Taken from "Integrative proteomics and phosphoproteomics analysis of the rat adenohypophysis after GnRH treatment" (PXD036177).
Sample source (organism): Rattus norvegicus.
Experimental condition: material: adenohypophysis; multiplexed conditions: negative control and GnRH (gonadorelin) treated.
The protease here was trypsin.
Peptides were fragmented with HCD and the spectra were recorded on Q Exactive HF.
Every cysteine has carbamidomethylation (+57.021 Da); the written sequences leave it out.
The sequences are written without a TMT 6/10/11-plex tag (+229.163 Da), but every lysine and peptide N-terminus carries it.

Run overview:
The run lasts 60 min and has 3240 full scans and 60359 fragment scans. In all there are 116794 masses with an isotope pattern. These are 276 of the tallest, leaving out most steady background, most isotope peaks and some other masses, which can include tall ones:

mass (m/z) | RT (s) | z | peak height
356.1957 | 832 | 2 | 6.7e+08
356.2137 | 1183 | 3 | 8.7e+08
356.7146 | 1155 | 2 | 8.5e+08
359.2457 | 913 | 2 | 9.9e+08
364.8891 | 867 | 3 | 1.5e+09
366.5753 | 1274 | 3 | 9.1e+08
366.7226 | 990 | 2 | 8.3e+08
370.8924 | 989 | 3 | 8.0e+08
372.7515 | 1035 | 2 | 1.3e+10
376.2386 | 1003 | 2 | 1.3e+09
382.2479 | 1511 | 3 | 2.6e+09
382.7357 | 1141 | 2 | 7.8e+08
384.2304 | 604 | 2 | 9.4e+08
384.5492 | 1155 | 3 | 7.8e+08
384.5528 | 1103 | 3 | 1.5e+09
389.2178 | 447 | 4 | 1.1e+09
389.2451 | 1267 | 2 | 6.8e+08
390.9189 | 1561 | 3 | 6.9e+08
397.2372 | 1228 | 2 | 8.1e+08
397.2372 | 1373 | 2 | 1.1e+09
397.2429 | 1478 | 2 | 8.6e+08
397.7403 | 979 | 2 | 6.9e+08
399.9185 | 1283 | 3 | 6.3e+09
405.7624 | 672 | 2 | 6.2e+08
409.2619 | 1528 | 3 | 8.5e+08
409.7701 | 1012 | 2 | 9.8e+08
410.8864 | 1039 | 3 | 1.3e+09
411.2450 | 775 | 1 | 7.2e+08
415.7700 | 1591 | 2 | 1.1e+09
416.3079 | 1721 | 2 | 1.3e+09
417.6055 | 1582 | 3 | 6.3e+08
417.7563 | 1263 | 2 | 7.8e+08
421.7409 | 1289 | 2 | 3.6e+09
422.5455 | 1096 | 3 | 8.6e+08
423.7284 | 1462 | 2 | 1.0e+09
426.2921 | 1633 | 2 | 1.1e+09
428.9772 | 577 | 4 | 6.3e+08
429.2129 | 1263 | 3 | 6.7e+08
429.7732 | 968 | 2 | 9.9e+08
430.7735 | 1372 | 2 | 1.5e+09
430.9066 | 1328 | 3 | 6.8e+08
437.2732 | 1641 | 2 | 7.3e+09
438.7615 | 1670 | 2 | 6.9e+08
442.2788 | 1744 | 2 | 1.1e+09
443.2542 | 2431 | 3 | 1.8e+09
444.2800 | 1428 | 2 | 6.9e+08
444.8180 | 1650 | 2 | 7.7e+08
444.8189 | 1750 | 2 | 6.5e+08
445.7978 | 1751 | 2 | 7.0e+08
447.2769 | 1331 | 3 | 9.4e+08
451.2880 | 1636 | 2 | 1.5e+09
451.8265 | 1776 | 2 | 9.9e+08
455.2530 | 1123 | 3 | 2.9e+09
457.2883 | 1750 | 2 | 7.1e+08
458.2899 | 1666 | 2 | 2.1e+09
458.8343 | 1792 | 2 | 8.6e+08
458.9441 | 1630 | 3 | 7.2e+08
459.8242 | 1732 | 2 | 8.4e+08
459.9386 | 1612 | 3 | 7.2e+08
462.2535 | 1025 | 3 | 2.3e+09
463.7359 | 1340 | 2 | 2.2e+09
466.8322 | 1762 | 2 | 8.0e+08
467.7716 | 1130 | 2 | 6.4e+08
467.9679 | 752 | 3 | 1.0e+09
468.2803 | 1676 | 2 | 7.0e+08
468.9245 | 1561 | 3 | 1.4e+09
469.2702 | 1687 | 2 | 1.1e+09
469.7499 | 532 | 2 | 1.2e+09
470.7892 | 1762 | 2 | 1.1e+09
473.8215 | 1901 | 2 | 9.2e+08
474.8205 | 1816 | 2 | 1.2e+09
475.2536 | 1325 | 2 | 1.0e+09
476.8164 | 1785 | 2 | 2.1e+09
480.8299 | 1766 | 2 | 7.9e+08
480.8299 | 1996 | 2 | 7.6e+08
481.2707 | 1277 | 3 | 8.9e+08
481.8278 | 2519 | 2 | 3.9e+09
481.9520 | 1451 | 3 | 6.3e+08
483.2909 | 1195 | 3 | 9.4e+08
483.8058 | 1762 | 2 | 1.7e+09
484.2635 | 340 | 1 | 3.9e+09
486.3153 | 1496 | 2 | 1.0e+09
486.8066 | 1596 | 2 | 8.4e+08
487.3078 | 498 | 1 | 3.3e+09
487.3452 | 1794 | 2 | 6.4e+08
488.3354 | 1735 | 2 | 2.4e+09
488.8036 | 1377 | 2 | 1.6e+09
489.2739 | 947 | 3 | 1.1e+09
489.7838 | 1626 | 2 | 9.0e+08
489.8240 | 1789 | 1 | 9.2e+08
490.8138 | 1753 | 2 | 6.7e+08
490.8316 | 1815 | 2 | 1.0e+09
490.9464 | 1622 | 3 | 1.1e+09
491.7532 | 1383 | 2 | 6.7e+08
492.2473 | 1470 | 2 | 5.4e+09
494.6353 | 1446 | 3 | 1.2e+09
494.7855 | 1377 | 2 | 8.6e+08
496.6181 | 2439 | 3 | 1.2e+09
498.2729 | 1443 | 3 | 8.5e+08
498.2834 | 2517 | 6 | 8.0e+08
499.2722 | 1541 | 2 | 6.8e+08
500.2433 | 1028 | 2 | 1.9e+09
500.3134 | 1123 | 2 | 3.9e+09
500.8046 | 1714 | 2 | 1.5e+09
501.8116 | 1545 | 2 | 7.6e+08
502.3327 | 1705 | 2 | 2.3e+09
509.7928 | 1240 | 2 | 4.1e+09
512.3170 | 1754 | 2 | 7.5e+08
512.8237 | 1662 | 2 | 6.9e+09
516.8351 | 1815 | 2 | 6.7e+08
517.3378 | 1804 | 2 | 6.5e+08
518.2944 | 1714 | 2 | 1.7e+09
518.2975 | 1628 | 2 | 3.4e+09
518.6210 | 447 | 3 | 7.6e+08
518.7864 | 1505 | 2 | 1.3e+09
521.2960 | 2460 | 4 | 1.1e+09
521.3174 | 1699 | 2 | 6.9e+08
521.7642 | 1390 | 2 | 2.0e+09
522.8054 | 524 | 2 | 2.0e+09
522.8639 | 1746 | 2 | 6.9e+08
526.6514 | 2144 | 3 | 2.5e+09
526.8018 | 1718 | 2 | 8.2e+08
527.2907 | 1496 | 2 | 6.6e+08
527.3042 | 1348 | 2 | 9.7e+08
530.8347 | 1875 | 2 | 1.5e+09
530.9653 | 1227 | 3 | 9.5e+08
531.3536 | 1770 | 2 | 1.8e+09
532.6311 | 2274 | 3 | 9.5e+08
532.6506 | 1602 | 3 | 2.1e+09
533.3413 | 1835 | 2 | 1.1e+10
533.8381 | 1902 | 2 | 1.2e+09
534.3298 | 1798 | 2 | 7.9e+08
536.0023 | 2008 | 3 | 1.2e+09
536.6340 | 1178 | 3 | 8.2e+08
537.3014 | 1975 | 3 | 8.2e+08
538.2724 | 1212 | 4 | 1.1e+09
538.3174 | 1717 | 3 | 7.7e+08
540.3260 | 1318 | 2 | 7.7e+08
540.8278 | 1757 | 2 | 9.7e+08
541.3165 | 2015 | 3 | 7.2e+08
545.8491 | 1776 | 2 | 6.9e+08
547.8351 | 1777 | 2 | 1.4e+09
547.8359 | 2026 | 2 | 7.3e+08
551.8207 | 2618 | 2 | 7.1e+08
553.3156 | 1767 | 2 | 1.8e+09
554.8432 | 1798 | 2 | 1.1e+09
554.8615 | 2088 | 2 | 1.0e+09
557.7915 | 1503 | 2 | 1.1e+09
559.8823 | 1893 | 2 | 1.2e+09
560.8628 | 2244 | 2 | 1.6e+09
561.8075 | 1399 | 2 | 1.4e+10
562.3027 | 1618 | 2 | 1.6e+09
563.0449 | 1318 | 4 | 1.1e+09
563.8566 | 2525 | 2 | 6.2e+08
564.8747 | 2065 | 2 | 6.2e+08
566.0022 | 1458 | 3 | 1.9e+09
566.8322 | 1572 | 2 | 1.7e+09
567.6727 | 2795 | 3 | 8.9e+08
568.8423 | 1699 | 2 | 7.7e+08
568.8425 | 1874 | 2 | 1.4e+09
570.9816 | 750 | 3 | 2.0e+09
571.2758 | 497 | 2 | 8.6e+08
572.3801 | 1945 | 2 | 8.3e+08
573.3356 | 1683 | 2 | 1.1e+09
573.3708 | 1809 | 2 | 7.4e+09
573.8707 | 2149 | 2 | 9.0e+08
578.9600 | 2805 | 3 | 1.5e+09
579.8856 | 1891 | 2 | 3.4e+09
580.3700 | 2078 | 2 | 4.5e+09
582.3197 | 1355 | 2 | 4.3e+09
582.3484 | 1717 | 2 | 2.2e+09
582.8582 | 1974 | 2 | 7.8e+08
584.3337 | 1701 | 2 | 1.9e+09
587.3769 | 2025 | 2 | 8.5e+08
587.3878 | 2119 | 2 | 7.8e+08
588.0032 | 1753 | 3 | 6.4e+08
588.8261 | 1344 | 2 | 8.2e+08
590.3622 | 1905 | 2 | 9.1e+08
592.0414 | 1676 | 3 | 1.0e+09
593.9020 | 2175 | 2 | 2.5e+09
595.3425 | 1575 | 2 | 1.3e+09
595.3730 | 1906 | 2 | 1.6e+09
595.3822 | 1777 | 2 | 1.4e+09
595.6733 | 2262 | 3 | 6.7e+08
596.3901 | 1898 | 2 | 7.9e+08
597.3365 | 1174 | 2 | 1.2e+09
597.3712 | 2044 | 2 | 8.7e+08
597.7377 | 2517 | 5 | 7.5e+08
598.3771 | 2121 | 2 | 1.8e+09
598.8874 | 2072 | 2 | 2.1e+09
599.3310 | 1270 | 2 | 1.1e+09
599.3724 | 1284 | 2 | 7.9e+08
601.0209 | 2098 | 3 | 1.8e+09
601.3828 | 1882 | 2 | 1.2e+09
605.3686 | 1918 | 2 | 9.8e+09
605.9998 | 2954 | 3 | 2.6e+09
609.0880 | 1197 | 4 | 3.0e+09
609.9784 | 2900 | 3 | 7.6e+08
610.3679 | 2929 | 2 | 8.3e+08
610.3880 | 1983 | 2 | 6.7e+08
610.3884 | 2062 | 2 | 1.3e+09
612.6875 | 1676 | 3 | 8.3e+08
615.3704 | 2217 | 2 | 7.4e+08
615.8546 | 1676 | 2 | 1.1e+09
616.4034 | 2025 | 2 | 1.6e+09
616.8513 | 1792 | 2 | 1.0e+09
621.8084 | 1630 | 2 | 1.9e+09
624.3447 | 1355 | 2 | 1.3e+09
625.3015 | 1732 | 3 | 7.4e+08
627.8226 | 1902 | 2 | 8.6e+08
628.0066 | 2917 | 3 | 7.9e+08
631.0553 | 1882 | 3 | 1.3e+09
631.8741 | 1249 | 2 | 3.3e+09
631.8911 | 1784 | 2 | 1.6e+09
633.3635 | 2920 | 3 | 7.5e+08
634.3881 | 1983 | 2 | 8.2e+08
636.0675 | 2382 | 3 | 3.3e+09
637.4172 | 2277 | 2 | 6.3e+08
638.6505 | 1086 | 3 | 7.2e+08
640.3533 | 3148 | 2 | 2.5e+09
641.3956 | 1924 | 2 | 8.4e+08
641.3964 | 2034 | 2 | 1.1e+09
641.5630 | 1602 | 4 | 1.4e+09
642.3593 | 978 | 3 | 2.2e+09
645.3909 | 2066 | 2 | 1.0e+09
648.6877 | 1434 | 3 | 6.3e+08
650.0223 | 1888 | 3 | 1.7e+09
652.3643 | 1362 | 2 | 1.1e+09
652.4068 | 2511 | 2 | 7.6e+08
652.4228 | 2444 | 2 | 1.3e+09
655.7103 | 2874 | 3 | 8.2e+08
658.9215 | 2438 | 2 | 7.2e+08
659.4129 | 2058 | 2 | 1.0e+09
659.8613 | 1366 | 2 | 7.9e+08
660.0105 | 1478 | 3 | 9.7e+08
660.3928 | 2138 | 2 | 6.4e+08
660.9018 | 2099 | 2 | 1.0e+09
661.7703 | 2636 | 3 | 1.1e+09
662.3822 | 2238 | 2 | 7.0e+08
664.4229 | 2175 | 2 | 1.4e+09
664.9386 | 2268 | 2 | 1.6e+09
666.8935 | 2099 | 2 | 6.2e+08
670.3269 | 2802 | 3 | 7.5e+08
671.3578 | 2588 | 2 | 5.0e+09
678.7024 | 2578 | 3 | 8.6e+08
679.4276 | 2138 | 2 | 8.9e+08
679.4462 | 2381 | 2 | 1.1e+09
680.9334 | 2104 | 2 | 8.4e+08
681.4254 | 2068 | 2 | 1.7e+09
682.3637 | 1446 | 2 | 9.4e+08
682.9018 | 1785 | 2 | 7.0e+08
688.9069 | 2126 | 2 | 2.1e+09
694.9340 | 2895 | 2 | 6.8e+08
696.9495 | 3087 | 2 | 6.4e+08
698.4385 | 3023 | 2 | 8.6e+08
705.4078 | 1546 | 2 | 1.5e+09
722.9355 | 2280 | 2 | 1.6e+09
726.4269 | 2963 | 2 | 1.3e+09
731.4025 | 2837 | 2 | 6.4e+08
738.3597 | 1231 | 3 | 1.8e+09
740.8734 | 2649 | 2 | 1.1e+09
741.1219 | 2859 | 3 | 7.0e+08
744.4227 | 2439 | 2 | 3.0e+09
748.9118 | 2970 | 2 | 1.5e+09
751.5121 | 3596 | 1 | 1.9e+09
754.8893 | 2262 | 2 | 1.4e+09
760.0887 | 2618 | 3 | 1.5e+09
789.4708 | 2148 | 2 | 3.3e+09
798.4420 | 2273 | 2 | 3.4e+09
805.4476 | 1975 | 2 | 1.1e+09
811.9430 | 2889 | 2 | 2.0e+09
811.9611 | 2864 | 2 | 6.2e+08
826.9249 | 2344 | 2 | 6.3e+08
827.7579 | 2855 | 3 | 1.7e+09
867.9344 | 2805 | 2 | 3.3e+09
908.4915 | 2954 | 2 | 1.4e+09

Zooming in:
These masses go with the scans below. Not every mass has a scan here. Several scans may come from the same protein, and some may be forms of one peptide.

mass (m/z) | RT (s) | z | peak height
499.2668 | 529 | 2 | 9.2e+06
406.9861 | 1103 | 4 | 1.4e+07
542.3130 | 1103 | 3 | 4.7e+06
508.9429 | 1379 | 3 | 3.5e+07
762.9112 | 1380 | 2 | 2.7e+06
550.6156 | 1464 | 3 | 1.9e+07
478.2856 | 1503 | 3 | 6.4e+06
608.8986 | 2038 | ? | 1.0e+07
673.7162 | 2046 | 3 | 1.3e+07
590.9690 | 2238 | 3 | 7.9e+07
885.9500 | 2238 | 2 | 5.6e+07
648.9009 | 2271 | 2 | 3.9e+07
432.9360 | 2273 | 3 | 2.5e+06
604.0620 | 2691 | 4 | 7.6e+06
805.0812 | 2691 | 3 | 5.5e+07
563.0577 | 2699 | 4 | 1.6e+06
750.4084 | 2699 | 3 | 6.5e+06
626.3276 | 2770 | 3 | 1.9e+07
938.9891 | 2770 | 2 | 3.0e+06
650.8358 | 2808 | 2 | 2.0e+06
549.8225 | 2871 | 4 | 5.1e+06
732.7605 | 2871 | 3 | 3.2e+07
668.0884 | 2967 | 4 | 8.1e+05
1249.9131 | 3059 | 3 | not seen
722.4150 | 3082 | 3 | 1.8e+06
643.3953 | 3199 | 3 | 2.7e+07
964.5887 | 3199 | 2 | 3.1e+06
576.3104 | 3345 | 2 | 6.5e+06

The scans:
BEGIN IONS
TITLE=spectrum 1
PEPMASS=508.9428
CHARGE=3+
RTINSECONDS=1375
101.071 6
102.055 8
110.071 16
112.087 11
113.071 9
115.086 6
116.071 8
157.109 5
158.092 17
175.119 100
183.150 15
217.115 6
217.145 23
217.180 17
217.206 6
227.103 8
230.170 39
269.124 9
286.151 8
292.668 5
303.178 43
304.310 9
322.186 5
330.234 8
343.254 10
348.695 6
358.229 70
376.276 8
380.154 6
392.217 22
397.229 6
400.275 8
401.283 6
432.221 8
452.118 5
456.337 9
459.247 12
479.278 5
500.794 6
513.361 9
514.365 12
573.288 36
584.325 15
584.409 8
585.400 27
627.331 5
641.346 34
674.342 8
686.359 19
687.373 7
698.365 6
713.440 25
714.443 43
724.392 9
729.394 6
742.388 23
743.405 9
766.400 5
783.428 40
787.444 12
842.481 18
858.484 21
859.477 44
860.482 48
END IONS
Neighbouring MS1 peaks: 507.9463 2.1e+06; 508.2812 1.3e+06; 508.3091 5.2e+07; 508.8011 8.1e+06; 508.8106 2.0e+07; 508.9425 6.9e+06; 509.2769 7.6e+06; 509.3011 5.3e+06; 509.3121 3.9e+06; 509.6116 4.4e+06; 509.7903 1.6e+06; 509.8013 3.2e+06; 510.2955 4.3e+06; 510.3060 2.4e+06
Best candidate: QPEGTPLNHFR (0.99)
Source protein: Enhancer of mRNA-decapping protein 4 (Edc4, Q3ZAV8)
Peaks accounted for: y1 175.119; y2 322.186; y3 459.247; y4 573.288; y6 783.428; y6²⁺ 392.217; b1 358.229; b3 584.325; b4 641.346; b5 742.388; y1-H2O 157.109; y1-NH3 158.092; y6-NH3 766.400; a1 330.234; imm Q 101.071; imm E 102.055; imm H 110.071; imm R-NH3 112.087; whole tag 230.170

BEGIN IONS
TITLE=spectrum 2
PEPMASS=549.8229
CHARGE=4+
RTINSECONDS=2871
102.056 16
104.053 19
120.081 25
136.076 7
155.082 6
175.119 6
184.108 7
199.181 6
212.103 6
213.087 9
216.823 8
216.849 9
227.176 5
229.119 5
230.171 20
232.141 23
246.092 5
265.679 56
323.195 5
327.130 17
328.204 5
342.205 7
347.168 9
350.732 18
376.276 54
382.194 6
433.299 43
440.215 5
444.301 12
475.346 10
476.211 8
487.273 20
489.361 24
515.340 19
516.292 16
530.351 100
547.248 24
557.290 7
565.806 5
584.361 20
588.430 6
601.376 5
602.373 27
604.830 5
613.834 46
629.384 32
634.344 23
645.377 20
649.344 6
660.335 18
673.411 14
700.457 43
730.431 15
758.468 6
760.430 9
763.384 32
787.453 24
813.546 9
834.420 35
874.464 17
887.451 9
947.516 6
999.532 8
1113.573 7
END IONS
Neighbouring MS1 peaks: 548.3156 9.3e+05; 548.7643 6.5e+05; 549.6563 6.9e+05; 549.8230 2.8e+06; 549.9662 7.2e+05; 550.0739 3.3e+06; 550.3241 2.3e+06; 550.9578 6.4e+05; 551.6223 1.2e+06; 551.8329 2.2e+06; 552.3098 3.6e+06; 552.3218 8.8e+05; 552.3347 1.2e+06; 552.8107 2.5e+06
Best candidate: TLASAGGPDNLVLLDPGK (0.99)
Source protein: Alpha-adducin (Add1, Q63028)
Peaks accounted for: y1 376.276; y2 433.299; y3 530.351; y3²⁺ 265.679; y4 645.377; y4²⁺ 323.195; y5 758.468; b2 444.301; b3 515.340; b4 602.373; b5 673.411; b6 730.431; b7 787.453; b9 999.532; b10 1113.573; b4-H2O 584.361; internal-GGP 212.103; internal-PDN 327.130; internal-LLD 342.205; internal-PDNL 440.215; whole tag 230.171

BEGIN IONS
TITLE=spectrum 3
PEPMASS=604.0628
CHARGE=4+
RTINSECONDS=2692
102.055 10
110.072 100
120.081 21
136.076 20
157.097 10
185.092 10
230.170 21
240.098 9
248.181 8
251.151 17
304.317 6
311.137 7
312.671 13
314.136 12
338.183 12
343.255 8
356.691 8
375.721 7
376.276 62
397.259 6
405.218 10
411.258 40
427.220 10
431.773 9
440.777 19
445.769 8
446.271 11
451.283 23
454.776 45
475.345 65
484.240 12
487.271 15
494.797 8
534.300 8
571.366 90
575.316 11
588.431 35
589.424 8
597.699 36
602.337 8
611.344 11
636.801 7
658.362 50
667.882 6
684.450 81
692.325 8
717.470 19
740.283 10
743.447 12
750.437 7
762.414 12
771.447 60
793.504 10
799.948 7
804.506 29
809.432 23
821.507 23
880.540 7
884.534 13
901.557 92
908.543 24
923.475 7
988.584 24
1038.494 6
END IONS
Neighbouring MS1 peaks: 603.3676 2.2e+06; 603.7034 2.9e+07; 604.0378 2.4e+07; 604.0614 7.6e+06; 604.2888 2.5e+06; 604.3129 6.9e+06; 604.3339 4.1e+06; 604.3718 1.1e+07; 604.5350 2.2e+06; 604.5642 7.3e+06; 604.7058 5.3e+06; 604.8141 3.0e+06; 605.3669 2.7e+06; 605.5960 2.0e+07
Best candidate: EELGLIEQAYDNPHEALSR (0.99)
Source protein: Pre-mRNA-processing-splicing factor 8 (Prpf8, G3V6H2)
Peaks accounted for: y4 446.271; y5 575.316; y6²⁺ 356.691; y7 809.432; y7²⁺ 405.218; y8 923.475; y9 1038.494; y11²⁺ 636.801; b4 658.362; b5 771.447; b6 884.534; y12-NH3²⁺ 692.325; a5 743.447; imm E 102.055; imm H 110.072; imm Y 136.076; whole tag 230.170

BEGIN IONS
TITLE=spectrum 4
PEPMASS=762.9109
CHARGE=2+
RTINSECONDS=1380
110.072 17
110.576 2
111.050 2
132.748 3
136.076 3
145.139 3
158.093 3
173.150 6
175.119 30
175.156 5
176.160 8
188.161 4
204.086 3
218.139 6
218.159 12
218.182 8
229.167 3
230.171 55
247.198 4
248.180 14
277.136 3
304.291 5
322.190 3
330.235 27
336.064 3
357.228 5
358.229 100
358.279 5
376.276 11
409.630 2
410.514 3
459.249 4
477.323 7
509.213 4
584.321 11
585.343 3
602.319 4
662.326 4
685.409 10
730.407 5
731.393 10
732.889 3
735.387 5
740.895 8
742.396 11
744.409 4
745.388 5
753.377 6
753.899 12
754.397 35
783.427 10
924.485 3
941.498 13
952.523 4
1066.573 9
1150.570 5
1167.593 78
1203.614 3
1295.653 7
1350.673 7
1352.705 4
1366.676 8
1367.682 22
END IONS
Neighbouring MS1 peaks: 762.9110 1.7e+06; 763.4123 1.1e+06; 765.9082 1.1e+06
Same neutral mass as scan 1, in a different charge state and at about the same time. Recurring here: scan 1's b1, b3, b5, y1, y2, y3 and y6.
Best candidate: QPEGTPLNHFR (0.99)
Source protein: Enhancer of mRNA-decapping protein 4 (Edc4, Q3ZAV8)
Peaks accounted for: y1 175.119; y2 322.190; y3 459.249; y6 783.427; y8 941.498; y10 1167.593; b1 358.229; b3 584.321; b5 742.396; b7 952.523; b8 1066.573; b9 1203.614; b9²⁺ 602.319; y1-NH3 158.093; y8-NH3 924.485; y10-NH3 1150.570; a1 330.235; parent-H2O²⁺ 753.899; parent-NH3²⁺ 754.397; imm H 110.072; whole tag 230.171

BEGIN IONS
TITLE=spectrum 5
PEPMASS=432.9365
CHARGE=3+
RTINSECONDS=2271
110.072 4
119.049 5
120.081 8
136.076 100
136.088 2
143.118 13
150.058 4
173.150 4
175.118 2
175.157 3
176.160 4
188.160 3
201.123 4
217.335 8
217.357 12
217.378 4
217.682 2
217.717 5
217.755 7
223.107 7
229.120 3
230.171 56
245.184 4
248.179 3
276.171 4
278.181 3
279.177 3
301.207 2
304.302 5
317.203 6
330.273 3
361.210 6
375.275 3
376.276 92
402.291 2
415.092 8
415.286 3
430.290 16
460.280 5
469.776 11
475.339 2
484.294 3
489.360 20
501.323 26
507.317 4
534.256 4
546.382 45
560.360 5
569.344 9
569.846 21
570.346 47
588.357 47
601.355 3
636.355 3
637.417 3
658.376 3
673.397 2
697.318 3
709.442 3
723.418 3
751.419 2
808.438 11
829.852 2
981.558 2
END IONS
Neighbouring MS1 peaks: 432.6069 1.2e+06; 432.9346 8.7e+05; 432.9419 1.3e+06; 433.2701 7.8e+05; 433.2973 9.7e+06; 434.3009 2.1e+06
Best candidate: SLASYGLK (0.99)
Source protein: DNA damage inducible 1 homolog 2 (Ddi2, A0A8I5Y0Y2)
Peaks accounted for: y1 376.276; y2 489.360; y2²⁺ 245.184; y3 546.382; y4 709.442; b1 317.203; b2 430.290; b3 501.323; b4 588.357; b5 751.419; b6 808.438; b4-H2O 570.346; a2 402.291; a4 560.360; imm Y 136.076; whole tag 230.171

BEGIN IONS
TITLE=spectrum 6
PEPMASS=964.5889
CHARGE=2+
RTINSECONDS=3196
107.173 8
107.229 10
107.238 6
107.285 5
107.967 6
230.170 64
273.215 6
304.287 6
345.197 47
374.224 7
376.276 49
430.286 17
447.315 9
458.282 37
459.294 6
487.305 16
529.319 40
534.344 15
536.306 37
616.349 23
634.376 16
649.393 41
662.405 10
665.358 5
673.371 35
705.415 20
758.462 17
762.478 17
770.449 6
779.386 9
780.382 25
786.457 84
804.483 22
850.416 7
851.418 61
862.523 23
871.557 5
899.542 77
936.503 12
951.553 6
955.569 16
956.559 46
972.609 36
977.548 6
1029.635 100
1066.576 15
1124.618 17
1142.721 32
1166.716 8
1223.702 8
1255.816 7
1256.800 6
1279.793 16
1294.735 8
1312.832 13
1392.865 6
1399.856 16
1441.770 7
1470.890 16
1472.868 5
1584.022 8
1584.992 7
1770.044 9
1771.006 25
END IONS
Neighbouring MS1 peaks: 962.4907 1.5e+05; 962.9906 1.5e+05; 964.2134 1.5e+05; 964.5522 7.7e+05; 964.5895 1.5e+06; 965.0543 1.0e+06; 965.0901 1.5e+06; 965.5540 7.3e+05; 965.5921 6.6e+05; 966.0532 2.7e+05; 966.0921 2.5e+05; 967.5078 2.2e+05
Best candidate: DIASGLIGPLILCK (0.99)
Source protein: Ceruloplasmin (Cp, P13635)
Peaks accounted for: y1 376.276; y2 536.306; y3 649.393; y4 762.478; y6 972.609; y7 1029.635; y8 1142.721; y9 1255.816; y10 1312.832; y11 1399.856; y12 1470.890; b1 345.197; b2 458.282; b3 529.319; b4 616.349; b5 673.371; b6 786.457; b7 899.542; b8 956.559; b10 1166.716; b11 1279.793; b12 1392.865; a2 430.286; a6 758.462; parent-H2O²⁺ 955.569; whole tag 230.170
Probably co-isolated: GSIFAVFDSIQSAK (2+), giving b2 374.224; y2 447.315; b3 487.305; y3 534.344; b4 634.376; y4 662.405; b5 705.415; b6 804.483; y6 862.523; b7 951.553; y7 977.548; b8 1066.576; y8 1124.618

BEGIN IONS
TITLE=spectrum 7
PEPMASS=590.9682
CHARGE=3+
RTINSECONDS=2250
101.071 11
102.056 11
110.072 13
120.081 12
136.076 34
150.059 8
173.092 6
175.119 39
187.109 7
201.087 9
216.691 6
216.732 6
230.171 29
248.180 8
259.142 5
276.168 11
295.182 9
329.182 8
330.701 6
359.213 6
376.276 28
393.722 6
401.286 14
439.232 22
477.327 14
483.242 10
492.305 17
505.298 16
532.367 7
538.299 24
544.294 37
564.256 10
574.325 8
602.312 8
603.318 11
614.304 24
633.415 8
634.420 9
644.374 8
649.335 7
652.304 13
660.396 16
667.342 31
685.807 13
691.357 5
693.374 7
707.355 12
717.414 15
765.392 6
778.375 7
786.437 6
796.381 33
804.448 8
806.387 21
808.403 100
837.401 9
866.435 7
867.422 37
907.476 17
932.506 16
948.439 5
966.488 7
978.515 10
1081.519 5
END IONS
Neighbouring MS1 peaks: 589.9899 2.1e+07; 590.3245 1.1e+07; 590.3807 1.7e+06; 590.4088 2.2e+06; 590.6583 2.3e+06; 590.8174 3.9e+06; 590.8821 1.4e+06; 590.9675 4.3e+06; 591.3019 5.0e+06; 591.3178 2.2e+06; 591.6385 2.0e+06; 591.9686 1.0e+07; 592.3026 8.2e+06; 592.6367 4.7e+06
Best candidate: GQFEDVTLYQGER (0.85); or another sequence or form (0.15)
Source protein: Ceruloplasmin (Cp, P13635)
Peaks accounted for: y1 175.119; y5 652.304; y6 765.392; y7 866.435; b4 691.357; b5 806.387; imm Q 101.071; imm E 102.056; imm F 120.081; imm Y 136.076; whole tag 230.171

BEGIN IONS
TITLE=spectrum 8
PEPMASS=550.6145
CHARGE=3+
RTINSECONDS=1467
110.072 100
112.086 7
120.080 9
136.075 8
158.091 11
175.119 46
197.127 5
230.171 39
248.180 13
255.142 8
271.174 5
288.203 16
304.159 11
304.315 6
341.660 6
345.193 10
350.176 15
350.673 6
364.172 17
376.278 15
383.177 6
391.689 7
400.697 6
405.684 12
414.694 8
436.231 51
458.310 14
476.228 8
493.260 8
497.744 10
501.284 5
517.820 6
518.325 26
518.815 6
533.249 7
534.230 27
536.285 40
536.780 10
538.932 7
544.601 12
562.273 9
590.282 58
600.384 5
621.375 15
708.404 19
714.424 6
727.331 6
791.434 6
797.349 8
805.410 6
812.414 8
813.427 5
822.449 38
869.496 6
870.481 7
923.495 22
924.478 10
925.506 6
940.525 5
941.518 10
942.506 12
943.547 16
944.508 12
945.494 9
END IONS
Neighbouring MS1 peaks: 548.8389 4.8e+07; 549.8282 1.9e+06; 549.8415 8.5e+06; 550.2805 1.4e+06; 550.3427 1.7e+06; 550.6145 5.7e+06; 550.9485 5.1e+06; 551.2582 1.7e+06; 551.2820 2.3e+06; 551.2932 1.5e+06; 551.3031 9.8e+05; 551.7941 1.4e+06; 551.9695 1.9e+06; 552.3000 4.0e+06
Best candidate: DMNHTNSYGIIR (0.99)
Source protein: Pre-mRNA-processing-splicing factor 8 (Prpf8, G3V6H2)
Peaks accounted for: y1 175.119; y2 288.203; y4 458.310; y5 621.375; y6 708.404; y7 822.449; y8 923.495; b1 345.193; b3 590.282; b4 727.331; b4²⁺ 364.172; b5²⁺ 414.694; y1-NH3 158.091; y2-NH3 271.174; y7-NH3 805.410; b5-H2O²⁺ 405.684; parent-H2O³⁺ 544.601; imm H 110.072; imm R-NH3 112.086; imm Y 136.075; whole tag 230.171

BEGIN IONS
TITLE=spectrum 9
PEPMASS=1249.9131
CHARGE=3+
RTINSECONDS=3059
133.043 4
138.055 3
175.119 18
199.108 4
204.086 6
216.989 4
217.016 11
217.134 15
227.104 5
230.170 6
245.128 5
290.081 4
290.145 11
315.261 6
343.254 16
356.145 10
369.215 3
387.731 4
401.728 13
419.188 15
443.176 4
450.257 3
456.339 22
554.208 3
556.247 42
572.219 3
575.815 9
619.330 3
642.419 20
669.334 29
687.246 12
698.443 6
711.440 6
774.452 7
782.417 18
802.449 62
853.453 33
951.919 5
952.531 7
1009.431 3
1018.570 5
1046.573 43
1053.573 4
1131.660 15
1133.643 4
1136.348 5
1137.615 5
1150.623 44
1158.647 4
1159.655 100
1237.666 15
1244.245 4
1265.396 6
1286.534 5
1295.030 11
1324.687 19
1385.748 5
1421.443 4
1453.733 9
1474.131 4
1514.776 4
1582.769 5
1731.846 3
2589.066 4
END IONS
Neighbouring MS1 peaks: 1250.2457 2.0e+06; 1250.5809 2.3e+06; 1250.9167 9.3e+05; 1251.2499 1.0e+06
Best candidate: IIWCPFIPEESEDCCEESSPTVALLHEDR (0.99)
Source protein: Enhancer of mRNA-decapping protein 4 (Edc4, Q3ZAV8)
Peaks accounted for: y1 175.119; y2 290.145; y3 419.188; y4 556.247; y5 669.334; y6 782.417; y7 853.453; y8 952.531; y9 1053.573; y10 1150.623; y10²⁺ 575.815; y11 1237.666; y11²⁺ 619.330; y12 1324.687; y13 1453.733; y14 1582.769; y16²⁺ 951.919; y17²⁺ 1009.431; y22 2589.066; y22²⁺ 1295.030; b1 343.254; b2 456.339; b3 642.419; b4 802.449; b6 1046.573; b7 1159.655; b9 1385.748; y22-NH3²⁺ 1286.534; a1 315.261; a4 774.452; a6 1018.570; a7 1131.660; parent-NH3³⁺ 1244.245; internal-PT 199.108; internal-PF-CO 217.134; internal-PE 227.104; internal-PF 245.128; internal-CE 290.081; internal-PEE 356.145; internal-PTVA 369.215; internal-PEES 443.176; internal-PEESE 572.219; internal-PEESED 687.246; imm C(cam) 133.043; whole tag 230.170

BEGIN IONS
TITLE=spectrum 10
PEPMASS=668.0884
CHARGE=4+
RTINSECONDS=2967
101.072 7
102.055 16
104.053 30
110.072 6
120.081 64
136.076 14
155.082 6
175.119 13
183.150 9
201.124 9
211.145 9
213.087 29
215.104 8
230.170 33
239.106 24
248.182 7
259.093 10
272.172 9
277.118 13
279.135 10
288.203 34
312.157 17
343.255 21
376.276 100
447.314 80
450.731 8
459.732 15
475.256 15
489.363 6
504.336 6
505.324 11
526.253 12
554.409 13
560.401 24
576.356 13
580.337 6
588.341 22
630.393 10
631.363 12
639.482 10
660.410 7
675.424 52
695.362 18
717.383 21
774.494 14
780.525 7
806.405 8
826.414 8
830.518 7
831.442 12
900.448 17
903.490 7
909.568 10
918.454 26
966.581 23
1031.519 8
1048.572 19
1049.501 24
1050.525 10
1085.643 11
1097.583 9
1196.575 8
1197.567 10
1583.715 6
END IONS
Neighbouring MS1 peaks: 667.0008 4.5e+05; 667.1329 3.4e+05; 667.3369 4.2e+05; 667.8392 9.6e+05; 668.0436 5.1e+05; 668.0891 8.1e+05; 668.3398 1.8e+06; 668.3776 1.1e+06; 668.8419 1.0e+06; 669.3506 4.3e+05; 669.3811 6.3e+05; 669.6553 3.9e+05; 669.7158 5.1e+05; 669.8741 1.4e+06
Best candidate: NMIENSMFEEEPDVVDLAK at M+1 (0.99)
Source protein: Leucyl-cystinyl aminopeptidase (Lnpep, P97629)
Peaks accounted for: y1 376.276; y2 447.314; y3 560.401; y4 675.424; y5 774.494; y8 1085.643; b2 475.256; b3 588.341; b4 717.383; b6 918.454; b7 1049.501; b8 1196.575; b11 1583.715; b6-H2O 900.448; internal-PD 213.087; internal-DV 215.104; internal-EE 259.093; internal-FE 277.118; internal-PDV 312.157; internal-PDVVD 526.253; imm E 102.055; imm M 104.053; imm F 120.081; whole tag 230.170

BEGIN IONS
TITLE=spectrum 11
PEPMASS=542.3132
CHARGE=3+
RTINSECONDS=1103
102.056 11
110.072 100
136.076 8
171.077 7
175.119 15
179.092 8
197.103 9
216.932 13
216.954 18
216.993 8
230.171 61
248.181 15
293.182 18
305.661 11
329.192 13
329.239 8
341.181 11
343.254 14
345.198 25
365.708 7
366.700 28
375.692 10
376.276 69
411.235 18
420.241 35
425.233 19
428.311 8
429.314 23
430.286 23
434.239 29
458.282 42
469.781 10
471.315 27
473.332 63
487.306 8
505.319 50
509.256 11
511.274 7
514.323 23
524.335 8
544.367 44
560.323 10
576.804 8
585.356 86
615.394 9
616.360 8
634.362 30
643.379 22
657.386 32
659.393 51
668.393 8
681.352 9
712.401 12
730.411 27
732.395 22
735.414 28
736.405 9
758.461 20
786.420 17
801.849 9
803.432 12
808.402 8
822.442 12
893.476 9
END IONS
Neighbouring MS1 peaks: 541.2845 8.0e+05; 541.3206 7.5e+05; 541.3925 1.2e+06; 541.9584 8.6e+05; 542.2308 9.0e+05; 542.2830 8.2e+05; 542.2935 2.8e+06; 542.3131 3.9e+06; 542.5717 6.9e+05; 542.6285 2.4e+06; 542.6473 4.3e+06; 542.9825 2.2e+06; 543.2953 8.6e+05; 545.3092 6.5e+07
Best candidate: IYHSHVDAPK (0.99)
Source protein: Ceruloplasmin (Cp, P13635)
Peaks accounted for: y1 376.276; y2 473.332; y3 544.367; y4 659.393; y5 758.461; b1 343.254; b3 643.379; b4 730.411; b4²⁺ 365.708; b5²⁺ 434.239; b8²⁺ 576.804; b4-H2O 712.401; b5-H2O²⁺ 425.233; imm H 110.072; imm Y 136.076; whole tag 230.171
Probably co-isolated: VGQAM[Oxidation]ASTEEK (3+), giving y2 505.319; b3 514.323; b4 585.356; y3 634.362; b5 732.395; y4 735.414; b6 803.432; y5 822.442; y6 893.476

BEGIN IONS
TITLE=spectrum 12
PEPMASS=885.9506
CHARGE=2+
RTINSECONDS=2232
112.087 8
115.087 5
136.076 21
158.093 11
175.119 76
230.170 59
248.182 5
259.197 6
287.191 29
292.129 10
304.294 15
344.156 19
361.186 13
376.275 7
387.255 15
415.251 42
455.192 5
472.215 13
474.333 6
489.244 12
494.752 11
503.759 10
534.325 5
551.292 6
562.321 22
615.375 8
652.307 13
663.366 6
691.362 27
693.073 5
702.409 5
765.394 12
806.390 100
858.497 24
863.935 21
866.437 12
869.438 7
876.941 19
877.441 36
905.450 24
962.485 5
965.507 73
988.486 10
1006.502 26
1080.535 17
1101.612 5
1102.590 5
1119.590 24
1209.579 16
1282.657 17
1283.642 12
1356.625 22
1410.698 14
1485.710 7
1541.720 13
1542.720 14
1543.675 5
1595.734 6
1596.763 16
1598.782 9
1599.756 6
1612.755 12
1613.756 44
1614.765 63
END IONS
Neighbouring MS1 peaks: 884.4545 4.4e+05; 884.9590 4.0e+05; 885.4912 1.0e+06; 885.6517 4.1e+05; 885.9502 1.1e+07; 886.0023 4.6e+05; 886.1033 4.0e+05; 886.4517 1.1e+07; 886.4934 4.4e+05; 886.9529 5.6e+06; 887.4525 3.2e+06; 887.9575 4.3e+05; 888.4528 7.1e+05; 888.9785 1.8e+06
The same neutral mass as scan 7, at another charge and at about the same time. The peaks in common include that scan's b4, b5, y1, y5, y6 and y7.
Best candidate: GQFEDVTLYQGER (0.99)
Source protein: Ceruloplasmin (Cp, P13635)
Peaks accounted for: y1 175.119; y3 361.186; y4 489.244; y5 652.307; y6 765.394; y7 866.437; y8 965.507; y9 1080.535; y10 1209.579; b1 287.191; b2 415.251; b3 562.321; b4 691.362; b5 806.390; b6 905.450; b7 1006.502; b8 1119.590; b9 1282.657; b10 1410.698; b12 1596.763; y1-NH3 158.093; y3-NH3 344.156; y4-NH3 472.215; b7-H2O 988.486; a1 259.197; a2 387.255; a3 534.325; a4 663.366; parent-H2O²⁺ 876.941; parent-NH3²⁺ 877.441; internal-YQ 292.129; imm R-NH3 112.087; imm Y 136.076; whole tag 230.170

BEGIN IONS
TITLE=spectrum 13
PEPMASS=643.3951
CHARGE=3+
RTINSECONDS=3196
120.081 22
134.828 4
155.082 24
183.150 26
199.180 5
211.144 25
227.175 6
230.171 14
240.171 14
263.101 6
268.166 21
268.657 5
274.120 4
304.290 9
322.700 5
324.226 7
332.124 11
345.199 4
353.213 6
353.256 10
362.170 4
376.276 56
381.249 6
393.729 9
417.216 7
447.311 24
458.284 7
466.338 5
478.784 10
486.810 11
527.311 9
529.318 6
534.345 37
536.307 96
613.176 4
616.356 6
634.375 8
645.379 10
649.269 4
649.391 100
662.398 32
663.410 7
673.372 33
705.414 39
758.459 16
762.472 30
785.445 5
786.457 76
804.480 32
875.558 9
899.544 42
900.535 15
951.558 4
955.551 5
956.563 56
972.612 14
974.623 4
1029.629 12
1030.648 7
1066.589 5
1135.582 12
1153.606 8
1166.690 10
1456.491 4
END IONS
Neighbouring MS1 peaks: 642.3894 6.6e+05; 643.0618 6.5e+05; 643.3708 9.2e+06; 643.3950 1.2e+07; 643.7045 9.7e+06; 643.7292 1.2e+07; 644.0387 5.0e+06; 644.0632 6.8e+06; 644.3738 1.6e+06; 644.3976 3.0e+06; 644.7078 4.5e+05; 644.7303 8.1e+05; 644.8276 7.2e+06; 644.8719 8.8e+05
The same neutral mass as scan 6, in a different charge state and at about the same time. Recurring here: that scan's b8, b10, y1, y2, y3, y4, y6 and y7.
Best candidate: DIASGLIGPLILCK (0.99)
Source protein: Ceruloplasmin (Cp, P13635)
Peaks accounted for: y1 376.276; y2 536.307; y2²⁺ 268.657; y3 649.391; y4 762.472; y5 875.558; y6 972.612; y6²⁺ 486.810; y7 1029.629; b1 345.199; b2 458.284; b3 529.318; b4 616.356; b5 673.372; b6 786.457; b7 899.544; b8 956.563; b10 1166.690; a5 645.379; a6 758.459; internal-GP 155.082; internal-PL-CO 183.150; internal-LI-CO 199.180; internal-PL 211.144; internal-LI 227.175; internal-IGP 268.166; internal-LC 274.120; internal-PLI 324.226; internal-LIGP 381.249; whole tag 230.171
Probably co-isolated: GSIFAVFDSIQSAK (3+), giving y2 447.311; y3 534.345; b4 634.375; b5 705.414; b6 804.480; b9 1153.606

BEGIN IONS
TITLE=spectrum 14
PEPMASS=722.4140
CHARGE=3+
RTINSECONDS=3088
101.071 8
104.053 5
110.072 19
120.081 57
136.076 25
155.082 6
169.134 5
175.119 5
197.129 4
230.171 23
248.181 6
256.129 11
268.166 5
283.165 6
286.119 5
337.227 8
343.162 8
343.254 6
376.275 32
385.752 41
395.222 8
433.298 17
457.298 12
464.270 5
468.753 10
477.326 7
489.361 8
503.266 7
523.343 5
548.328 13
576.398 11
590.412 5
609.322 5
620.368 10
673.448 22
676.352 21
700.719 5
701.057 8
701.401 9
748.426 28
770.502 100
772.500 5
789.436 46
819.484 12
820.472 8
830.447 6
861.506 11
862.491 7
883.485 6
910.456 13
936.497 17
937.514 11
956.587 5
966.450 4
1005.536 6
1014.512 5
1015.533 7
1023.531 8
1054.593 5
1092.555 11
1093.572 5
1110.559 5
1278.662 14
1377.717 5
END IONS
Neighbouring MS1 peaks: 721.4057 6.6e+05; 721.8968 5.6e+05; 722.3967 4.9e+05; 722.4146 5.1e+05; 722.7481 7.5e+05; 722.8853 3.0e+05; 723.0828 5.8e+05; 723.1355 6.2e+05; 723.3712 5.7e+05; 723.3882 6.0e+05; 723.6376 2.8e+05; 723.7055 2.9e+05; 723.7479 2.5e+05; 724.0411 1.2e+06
Best candidate: FSPDIFSSVSVPPSLK (0.99)
Source protein: Enhancer of mRNA-decapping protein 4 (Edc4, Q3ZAV8)
Peaks accounted for: y1 376.275; y2 489.361; y3 576.398; y4 673.448; y4²⁺ 337.227; y5 770.502; y5²⁺ 385.752; y7 956.587; b2 464.270; b4 676.352; b5 789.436; b6 936.497; b7 1023.531; b8 1110.559; b7-H2O 1005.536; b8-H2O 1092.555; b10-H2O 1278.662; b11-H2O 1377.717; internal-VP-CO 169.134; internal-VP 197.129; imm F 120.081; whole tag 230.171

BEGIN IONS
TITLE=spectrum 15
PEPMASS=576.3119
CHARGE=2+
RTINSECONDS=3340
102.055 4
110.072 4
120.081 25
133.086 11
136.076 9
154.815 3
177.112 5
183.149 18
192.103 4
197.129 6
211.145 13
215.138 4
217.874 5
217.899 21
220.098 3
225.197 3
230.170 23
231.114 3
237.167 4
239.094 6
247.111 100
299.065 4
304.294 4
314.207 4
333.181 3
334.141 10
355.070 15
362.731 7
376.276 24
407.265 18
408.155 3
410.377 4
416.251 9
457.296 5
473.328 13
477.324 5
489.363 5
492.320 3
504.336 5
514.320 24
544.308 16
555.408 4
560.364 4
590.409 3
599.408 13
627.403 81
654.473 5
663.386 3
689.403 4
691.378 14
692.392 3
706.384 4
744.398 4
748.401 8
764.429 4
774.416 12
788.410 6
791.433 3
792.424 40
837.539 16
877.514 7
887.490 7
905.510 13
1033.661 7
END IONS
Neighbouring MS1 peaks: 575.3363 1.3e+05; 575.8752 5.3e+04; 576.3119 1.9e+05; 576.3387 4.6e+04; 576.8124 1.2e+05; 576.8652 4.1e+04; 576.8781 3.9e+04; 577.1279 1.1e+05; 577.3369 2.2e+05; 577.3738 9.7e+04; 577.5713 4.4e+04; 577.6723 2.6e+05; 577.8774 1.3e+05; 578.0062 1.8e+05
Best candidate: WQFTLPM (0.95)
Source protein: Pre-mRNA-processing-splicing factor 8 (Prpf8, G3V6H2)
Peaks accounted for: y2 247.111; b1 416.251; b2 544.308; b3 691.378; b4 792.424; b5 905.510; b4-H2O 774.416; a3 663.386; a4 764.429; a5 877.514; imm F 120.081; whole tag 230.170

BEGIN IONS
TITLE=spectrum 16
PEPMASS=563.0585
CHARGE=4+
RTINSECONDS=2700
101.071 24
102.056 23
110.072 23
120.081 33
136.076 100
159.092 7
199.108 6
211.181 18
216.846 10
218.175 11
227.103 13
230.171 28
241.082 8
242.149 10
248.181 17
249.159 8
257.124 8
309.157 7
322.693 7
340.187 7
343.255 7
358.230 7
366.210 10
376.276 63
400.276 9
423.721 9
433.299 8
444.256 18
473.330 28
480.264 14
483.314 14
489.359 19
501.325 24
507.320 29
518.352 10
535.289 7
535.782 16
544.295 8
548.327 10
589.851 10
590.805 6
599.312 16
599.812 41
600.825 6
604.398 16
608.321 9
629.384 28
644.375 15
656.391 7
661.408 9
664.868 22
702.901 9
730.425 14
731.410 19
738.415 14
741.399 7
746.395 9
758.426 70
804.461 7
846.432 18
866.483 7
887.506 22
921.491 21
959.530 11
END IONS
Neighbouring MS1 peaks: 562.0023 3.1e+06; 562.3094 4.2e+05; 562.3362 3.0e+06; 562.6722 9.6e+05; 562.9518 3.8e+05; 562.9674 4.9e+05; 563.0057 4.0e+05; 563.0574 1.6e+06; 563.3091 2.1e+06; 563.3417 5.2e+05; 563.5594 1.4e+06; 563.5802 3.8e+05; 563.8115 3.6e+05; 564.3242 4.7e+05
Best candidate: LGTQEYLQQLDSHMK (0.99)
Source protein: Enhancer of mRNA-decapping protein 4 (Edc4, Q3ZAV8)
Peaks accounted for: y1 376.276; y2 507.320; y3 644.375; y3²⁺ 322.693; y4 731.410; y4²⁺ 366.210; y5 846.432; y5²⁺ 423.721; y6 959.530; y6²⁺ 480.264; y7²⁺ 544.295; y8²⁺ 608.321; y9²⁺ 664.868; y10²⁺ 746.395; b1 343.255; b2 400.276; b3 501.325; b4 629.384; b5 758.426; b6 921.491; y7-H2O²⁺ 535.289; y7-NH3²⁺ 535.782; y8-H2O²⁺ 599.312; y8-NH3²⁺ 599.812; b3-H2O 483.314; b5-NH3 741.399; a3 473.330; internal-LQ 242.149; internal-QQ 257.124; imm Q 101.071; imm E 102.056; imm H 110.072; imm Y 136.076; whole tag 230.171

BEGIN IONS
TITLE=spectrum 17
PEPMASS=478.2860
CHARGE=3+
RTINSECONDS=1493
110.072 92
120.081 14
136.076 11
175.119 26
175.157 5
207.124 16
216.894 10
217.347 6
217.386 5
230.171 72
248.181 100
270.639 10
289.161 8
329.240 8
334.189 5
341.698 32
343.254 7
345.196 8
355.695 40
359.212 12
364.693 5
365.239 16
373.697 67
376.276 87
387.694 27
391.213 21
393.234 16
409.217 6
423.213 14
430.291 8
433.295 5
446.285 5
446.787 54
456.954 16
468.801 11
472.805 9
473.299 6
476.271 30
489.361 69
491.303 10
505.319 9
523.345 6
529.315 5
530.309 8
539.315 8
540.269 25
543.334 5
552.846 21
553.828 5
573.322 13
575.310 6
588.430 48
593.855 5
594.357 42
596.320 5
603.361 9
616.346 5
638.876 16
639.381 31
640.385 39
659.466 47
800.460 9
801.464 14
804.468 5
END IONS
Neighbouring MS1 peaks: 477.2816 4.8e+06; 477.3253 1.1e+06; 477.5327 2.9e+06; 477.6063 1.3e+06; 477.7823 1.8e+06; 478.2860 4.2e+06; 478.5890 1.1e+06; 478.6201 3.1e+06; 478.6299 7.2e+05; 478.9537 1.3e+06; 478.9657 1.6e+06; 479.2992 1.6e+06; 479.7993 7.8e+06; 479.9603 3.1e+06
Best candidate: YM[Oxidation]PHAVLK (0.99)
Source protein: Pre-mRNA-processing-splicing factor 8 (Prpf8, G3V6H2)
Peaks accounted for: y1 376.276; y2 489.361; y3 588.430; y4 659.466; b1 393.234; b2 540.269; b4²⁺ 387.694; b5²⁺ 423.213; b2-CH4SO 476.271; b3-CH4SO 573.322; a1 365.239; parent-CH4SO³⁺ 456.954; imm H 110.072; imm Y 136.076; whole tag 230.171

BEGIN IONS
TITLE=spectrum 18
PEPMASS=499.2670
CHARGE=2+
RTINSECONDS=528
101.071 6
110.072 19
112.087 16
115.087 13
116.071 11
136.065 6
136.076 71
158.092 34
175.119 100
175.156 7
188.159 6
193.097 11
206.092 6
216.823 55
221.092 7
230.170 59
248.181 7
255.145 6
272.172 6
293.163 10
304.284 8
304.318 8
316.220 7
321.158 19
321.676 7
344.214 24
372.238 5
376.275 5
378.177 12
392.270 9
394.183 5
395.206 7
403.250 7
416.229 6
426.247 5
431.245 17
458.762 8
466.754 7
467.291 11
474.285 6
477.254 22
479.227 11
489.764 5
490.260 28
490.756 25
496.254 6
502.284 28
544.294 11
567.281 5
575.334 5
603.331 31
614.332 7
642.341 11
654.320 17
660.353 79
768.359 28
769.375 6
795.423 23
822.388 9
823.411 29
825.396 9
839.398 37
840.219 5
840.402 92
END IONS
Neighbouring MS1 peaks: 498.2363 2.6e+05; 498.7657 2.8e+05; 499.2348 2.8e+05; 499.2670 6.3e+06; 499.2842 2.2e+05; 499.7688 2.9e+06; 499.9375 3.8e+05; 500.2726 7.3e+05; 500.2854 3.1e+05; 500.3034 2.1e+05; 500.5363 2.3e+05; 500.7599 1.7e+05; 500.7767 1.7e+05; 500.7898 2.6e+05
Best candidate: NSATGYR (0.99)
Source protein: Leucyl-cystinyl aminopeptidase (Lnpep, P97629)
Peaks accounted for: y1 175.119; y3 395.206; y4 496.254; y6 654.320; b1 344.214; b2 431.245; b3 502.284; b4 603.331; b5 660.353; b6 823.411; y1-NH3 158.092; y2-NH3 321.158; y3-NH3 378.177; y4-NH3 479.227; b5-H2O 642.341; a1 316.220; a2 403.250; a3 474.285; a4 575.334; a6 795.423; parent-H2O²⁺ 490.260; parent-NH3²⁺ 490.756; internal-GY-CO 193.097; internal-GY 221.092; imm R-NH3 112.087; imm Y 136.076; whole tag 230.170

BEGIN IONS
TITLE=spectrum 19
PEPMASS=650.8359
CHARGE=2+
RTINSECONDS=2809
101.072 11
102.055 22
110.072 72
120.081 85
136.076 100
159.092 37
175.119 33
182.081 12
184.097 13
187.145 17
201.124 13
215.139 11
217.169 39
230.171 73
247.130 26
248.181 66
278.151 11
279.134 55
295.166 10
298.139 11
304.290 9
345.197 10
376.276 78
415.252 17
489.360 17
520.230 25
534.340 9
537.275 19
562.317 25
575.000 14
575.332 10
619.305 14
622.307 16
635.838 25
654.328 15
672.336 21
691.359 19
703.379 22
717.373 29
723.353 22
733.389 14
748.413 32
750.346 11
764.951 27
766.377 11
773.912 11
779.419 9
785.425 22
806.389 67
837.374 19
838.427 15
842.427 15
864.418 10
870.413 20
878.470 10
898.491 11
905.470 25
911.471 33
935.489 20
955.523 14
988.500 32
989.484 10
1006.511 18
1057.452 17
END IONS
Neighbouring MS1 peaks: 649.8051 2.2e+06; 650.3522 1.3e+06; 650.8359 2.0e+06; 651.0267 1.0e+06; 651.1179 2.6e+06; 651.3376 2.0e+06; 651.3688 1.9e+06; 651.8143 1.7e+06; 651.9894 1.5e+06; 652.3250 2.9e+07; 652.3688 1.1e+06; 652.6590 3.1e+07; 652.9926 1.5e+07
Against scan 7, this peptide measures about 470.23 Da lighter. Recurring here: that scan's b4 and b5. Moved by the same mass: that scan's y5 to 182.081 (y1 here), y6 to 295.166 (y2 here).
Best candidate: GQFEDVTLY (0.99)
Source protein: Ceruloplasmin (Cp, P13635)
Peaks accounted for: y1 182.081; y2 295.166; b2 415.252; b3 562.317; b4 691.359; b5 806.389; b6 905.470; b7 1006.511; b7-H2O 988.500; b7-NH3 989.484; imm Q 101.072; imm E 102.055; imm F 120.081; imm Y 136.076; whole tag 230.171

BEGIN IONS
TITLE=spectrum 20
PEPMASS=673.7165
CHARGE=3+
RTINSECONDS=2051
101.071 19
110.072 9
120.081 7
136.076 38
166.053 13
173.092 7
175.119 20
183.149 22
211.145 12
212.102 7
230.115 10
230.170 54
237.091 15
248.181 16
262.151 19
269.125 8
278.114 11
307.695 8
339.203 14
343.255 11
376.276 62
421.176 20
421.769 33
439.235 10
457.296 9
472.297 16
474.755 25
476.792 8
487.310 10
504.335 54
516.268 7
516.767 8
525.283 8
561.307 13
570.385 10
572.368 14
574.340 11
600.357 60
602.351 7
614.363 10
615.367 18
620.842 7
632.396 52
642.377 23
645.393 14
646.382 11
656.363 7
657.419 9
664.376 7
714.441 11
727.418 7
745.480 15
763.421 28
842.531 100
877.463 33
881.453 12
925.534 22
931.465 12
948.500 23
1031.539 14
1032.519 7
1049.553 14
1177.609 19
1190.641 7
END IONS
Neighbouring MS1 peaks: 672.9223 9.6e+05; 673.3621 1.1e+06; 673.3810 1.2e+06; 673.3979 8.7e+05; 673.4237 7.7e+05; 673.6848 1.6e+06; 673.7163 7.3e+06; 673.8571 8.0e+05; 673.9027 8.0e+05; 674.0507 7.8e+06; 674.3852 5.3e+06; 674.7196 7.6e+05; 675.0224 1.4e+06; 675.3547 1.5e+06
Best candidate: IEQYNATQPLQQK (0.99)
Source protein: Ketohexokinase (Khk, Q02974)
Peaks accounted for: y1 376.276; y2 504.335; y3 632.396; y4 745.480; y5 842.531; y5²⁺ 421.769; b1 343.255; b2 472.297; b3 600.357; b4 763.421; b5 877.463; b6 948.500; b7 1049.553; b8 1177.609; y2-NH3 487.310; y3-NH3 615.367; b6-NH3 931.465; b7-H2O 1031.539; b7-NH3 1032.519; internal-AT 173.092; internal-PL-CO 183.149; internal-PL 211.145; internal-TQ-H2O 212.102; internal-TQ 230.115; internal-YN 278.114; internal-QPL 339.203; imm Q 101.071; imm Y 136.076; whole tag 230.170

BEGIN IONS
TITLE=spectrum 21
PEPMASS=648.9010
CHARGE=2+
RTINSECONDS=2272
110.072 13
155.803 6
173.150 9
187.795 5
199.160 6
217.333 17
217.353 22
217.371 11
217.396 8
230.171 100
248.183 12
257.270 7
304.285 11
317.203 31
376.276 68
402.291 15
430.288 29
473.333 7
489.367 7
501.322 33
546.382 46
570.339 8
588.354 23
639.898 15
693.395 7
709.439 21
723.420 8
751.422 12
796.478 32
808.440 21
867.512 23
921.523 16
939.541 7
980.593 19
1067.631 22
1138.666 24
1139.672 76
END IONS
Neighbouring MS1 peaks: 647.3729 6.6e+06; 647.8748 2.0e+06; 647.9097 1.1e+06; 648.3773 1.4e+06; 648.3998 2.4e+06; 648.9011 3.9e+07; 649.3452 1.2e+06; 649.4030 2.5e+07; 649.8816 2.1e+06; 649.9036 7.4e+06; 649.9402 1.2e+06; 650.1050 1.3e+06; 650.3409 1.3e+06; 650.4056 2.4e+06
The same neutral mass as scan 5, in a different charge state and at about the same time. Shared peaks include scan 5's b2, b3, b4, b5, b6, y1, y3 and y4.
Best candidate: SLASYGLK (0.99)
Source protein: DNA damage inducible 1 homolog 2 (Ddi2, A0A8I5Y0Y2)
Peaks accounted for: y1 376.276; y3 546.382; y4 709.439; y5 796.478; y6 867.512; y7 980.593; b1 317.203; b2 430.288; b3 501.322; b4 588.354; b5 751.422; b6 808.440; b7 921.523; b4-H2O 570.339; a2 402.291; a3 473.333; a5 723.420; parent-H2O²⁺ 639.898; whole tag 230.171

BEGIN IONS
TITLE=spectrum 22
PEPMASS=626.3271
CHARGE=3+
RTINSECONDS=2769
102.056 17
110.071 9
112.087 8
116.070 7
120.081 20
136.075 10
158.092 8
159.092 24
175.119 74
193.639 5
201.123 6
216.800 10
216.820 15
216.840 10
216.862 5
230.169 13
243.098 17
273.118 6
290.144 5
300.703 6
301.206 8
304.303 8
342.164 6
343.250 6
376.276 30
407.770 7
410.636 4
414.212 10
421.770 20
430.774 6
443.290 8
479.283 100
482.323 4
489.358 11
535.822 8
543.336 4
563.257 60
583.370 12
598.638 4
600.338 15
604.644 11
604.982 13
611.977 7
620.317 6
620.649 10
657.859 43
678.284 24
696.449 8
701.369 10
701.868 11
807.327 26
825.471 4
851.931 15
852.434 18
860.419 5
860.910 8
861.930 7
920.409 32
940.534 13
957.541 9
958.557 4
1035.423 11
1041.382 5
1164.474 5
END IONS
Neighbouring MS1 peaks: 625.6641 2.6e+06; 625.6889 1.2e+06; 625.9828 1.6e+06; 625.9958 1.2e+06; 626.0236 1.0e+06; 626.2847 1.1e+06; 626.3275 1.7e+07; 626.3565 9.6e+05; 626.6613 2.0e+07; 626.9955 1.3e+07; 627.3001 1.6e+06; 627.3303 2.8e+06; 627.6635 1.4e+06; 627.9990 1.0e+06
Best candidate: RLTLEDLEDSWDR (0.99)
Source protein: Pre-mRNA-processing-splicing factor 8 (Prpf8, G3V6H2)
Peaks accounted for: y1 175.119; y2 290.144; y4 563.257; y5 678.284; y6 807.327; y7 920.409; y8 1035.423; y9 1164.474; b1²⁺ 193.639; b3²⁺ 300.703; b5²⁺ 421.770; b6 957.541; b6²⁺ 479.283; b7²⁺ 535.822; b8²⁺ 600.338; b9²⁺ 657.859; b10²⁺ 701.369; b12²⁺ 851.931; y1-NH3 158.092; y2-NH3 273.118; b2-NH3 482.323; b3-NH3 583.370; b4-NH3 696.449; b6-NH3 940.534; parent-H2O³⁺ 620.317; parent-NH3³⁺ 620.649; imm E 102.056; imm R-NH3 112.087; imm W 159.092; whole tag 230.169; b10²⁺ M+1 701.868; b12²⁺ M+1 852.434

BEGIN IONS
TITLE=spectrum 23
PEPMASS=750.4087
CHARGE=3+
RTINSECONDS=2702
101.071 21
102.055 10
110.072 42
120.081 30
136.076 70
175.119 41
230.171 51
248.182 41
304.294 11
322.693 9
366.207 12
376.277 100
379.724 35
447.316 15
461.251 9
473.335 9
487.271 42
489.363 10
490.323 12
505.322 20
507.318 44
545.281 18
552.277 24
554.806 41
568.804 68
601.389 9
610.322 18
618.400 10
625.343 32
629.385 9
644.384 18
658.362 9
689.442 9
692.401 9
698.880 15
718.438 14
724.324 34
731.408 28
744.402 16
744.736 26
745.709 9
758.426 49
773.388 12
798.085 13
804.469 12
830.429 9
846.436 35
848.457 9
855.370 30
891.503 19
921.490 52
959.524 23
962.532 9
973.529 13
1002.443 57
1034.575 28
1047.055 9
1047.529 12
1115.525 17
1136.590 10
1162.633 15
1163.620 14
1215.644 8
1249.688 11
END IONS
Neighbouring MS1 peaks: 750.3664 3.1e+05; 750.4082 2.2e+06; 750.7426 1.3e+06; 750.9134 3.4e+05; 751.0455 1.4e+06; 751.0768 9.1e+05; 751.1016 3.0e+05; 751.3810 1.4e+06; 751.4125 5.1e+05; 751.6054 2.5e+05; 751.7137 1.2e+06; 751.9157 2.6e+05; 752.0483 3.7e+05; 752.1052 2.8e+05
The same neutral mass as scan 16, in a different charge state and at about the same time. Shared peaks include scan 16's y1, y2, y3, y3²⁺, y4, y4²⁺, y5 and y6.
Best candidate: LGTQEYLQQLDSHMK (0.99)
Source protein: Enhancer of mRNA-decapping protein 4 (Edc4, Q3ZAV8)
Peaks accounted for: y1 376.277; y2 507.318; y3 644.384; y3²⁺ 322.693; y4 731.408; y4²⁺ 366.207; y5 846.436; y6 959.524; y8 1215.644; b4 629.385; b5 758.426; b6 921.490; b7 1034.575; b8 1162.633; a3 473.335; a4 601.389; parent-H2O³⁺ 744.402; parent-NH3³⁺ 744.736; imm Q 101.071; imm E 102.055; imm H 110.072; imm Y 136.076; whole tag 230.171

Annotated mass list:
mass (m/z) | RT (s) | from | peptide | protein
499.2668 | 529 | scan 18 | NSATGYR | Lnpep
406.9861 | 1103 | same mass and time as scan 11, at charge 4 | IYHSHVDAPK | Cp
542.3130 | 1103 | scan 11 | IYHSHVDAPK | Cp
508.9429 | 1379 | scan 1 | QPEGTPLNHFR | Edc4
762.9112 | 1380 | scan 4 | QPEGTPLNHFR | Edc4
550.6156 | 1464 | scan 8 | DMNHTNSYGIIR | Prpf8
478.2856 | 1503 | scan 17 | YM[Oxidation]PHAVLK | Prpf8
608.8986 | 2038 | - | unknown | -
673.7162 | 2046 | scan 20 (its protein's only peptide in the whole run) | IEQYNATQPLQQK | Khk (rests on one peptide)
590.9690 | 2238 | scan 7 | GQFEDVTLYQGER | Cp
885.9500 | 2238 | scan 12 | GQFEDVTLYQGER | Cp
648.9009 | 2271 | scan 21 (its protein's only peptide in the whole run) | SLASYGLK | Ddi2 (rests on one peptide)
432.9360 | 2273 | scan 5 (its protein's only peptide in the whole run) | SLASYGLK | Ddi2 (rests on one peptide)
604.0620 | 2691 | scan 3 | EELGLIEQAYDNPHEALSR | Prpf8
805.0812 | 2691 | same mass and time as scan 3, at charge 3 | EELGLIEQAYDNPHEALSR | Prpf8
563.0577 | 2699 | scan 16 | LGTQEYLQQLDSHMK | Edc4
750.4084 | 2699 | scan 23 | LGTQEYLQQLDSHMK | Edc4
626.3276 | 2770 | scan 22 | RLTLEDLEDSWDR | Prpf8
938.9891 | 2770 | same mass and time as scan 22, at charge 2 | RLTLEDLEDSWDR | Prpf8
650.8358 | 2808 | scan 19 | GQFEDVTLY | Cp
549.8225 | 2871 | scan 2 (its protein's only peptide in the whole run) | TLASAGGPDNLVLLDPGK | Add1 (rests on one peptide)
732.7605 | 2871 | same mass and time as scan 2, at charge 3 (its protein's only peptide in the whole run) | TLASAGGPDNLVLLDPGK | Add1 (rests on one peptide)
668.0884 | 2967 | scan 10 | NMIENSMFEEEPDVVDLAK at M+1 | Lnpep
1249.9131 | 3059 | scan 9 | IIWCPFIPEESEDCCEESSPTVALLHEDR | Edc4
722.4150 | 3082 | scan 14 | FSPDIFSSVSVPPSLK | Edc4
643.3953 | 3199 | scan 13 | DIASGLIGPLILCK | Cp
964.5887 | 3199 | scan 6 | DIASGLIGPLILCK | Cp
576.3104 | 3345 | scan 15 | WQFTLPM | Prpf8

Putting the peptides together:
- Scans 1, 4, 9, 14, 16 and 23: 4 peptides of Enhancer of mRNA-decapping protein 4 (Edc4, Q3ZAV8). These scans cover residues 223-233, 235-263, 396-411 and 1149-1163 of its 1407 residues.
- Scans 3, 8, 15, 17 and 22: 5 peptides of Pre-mRNA-processing-splicing factor 8 (Prpf8, G3V6H2). These scans cover residues 94-101, 228-234, 862-880, 1021-1032 and 1402-1414 of its 2335 residues.
- Scans 6, 7, 11, 12, 13 and 19: 4 peptides of Ceruloplasmin (Cp, P13635). These scans cover residues 177-200 and 714-726 of its 1059 residues.
- Scans 10 and 18: 2 peptides of Leucyl-cystinyl aminopeptidase (Lnpep, P97629). These scans cover residues 14-32 and 90-96 of its 1025 residues.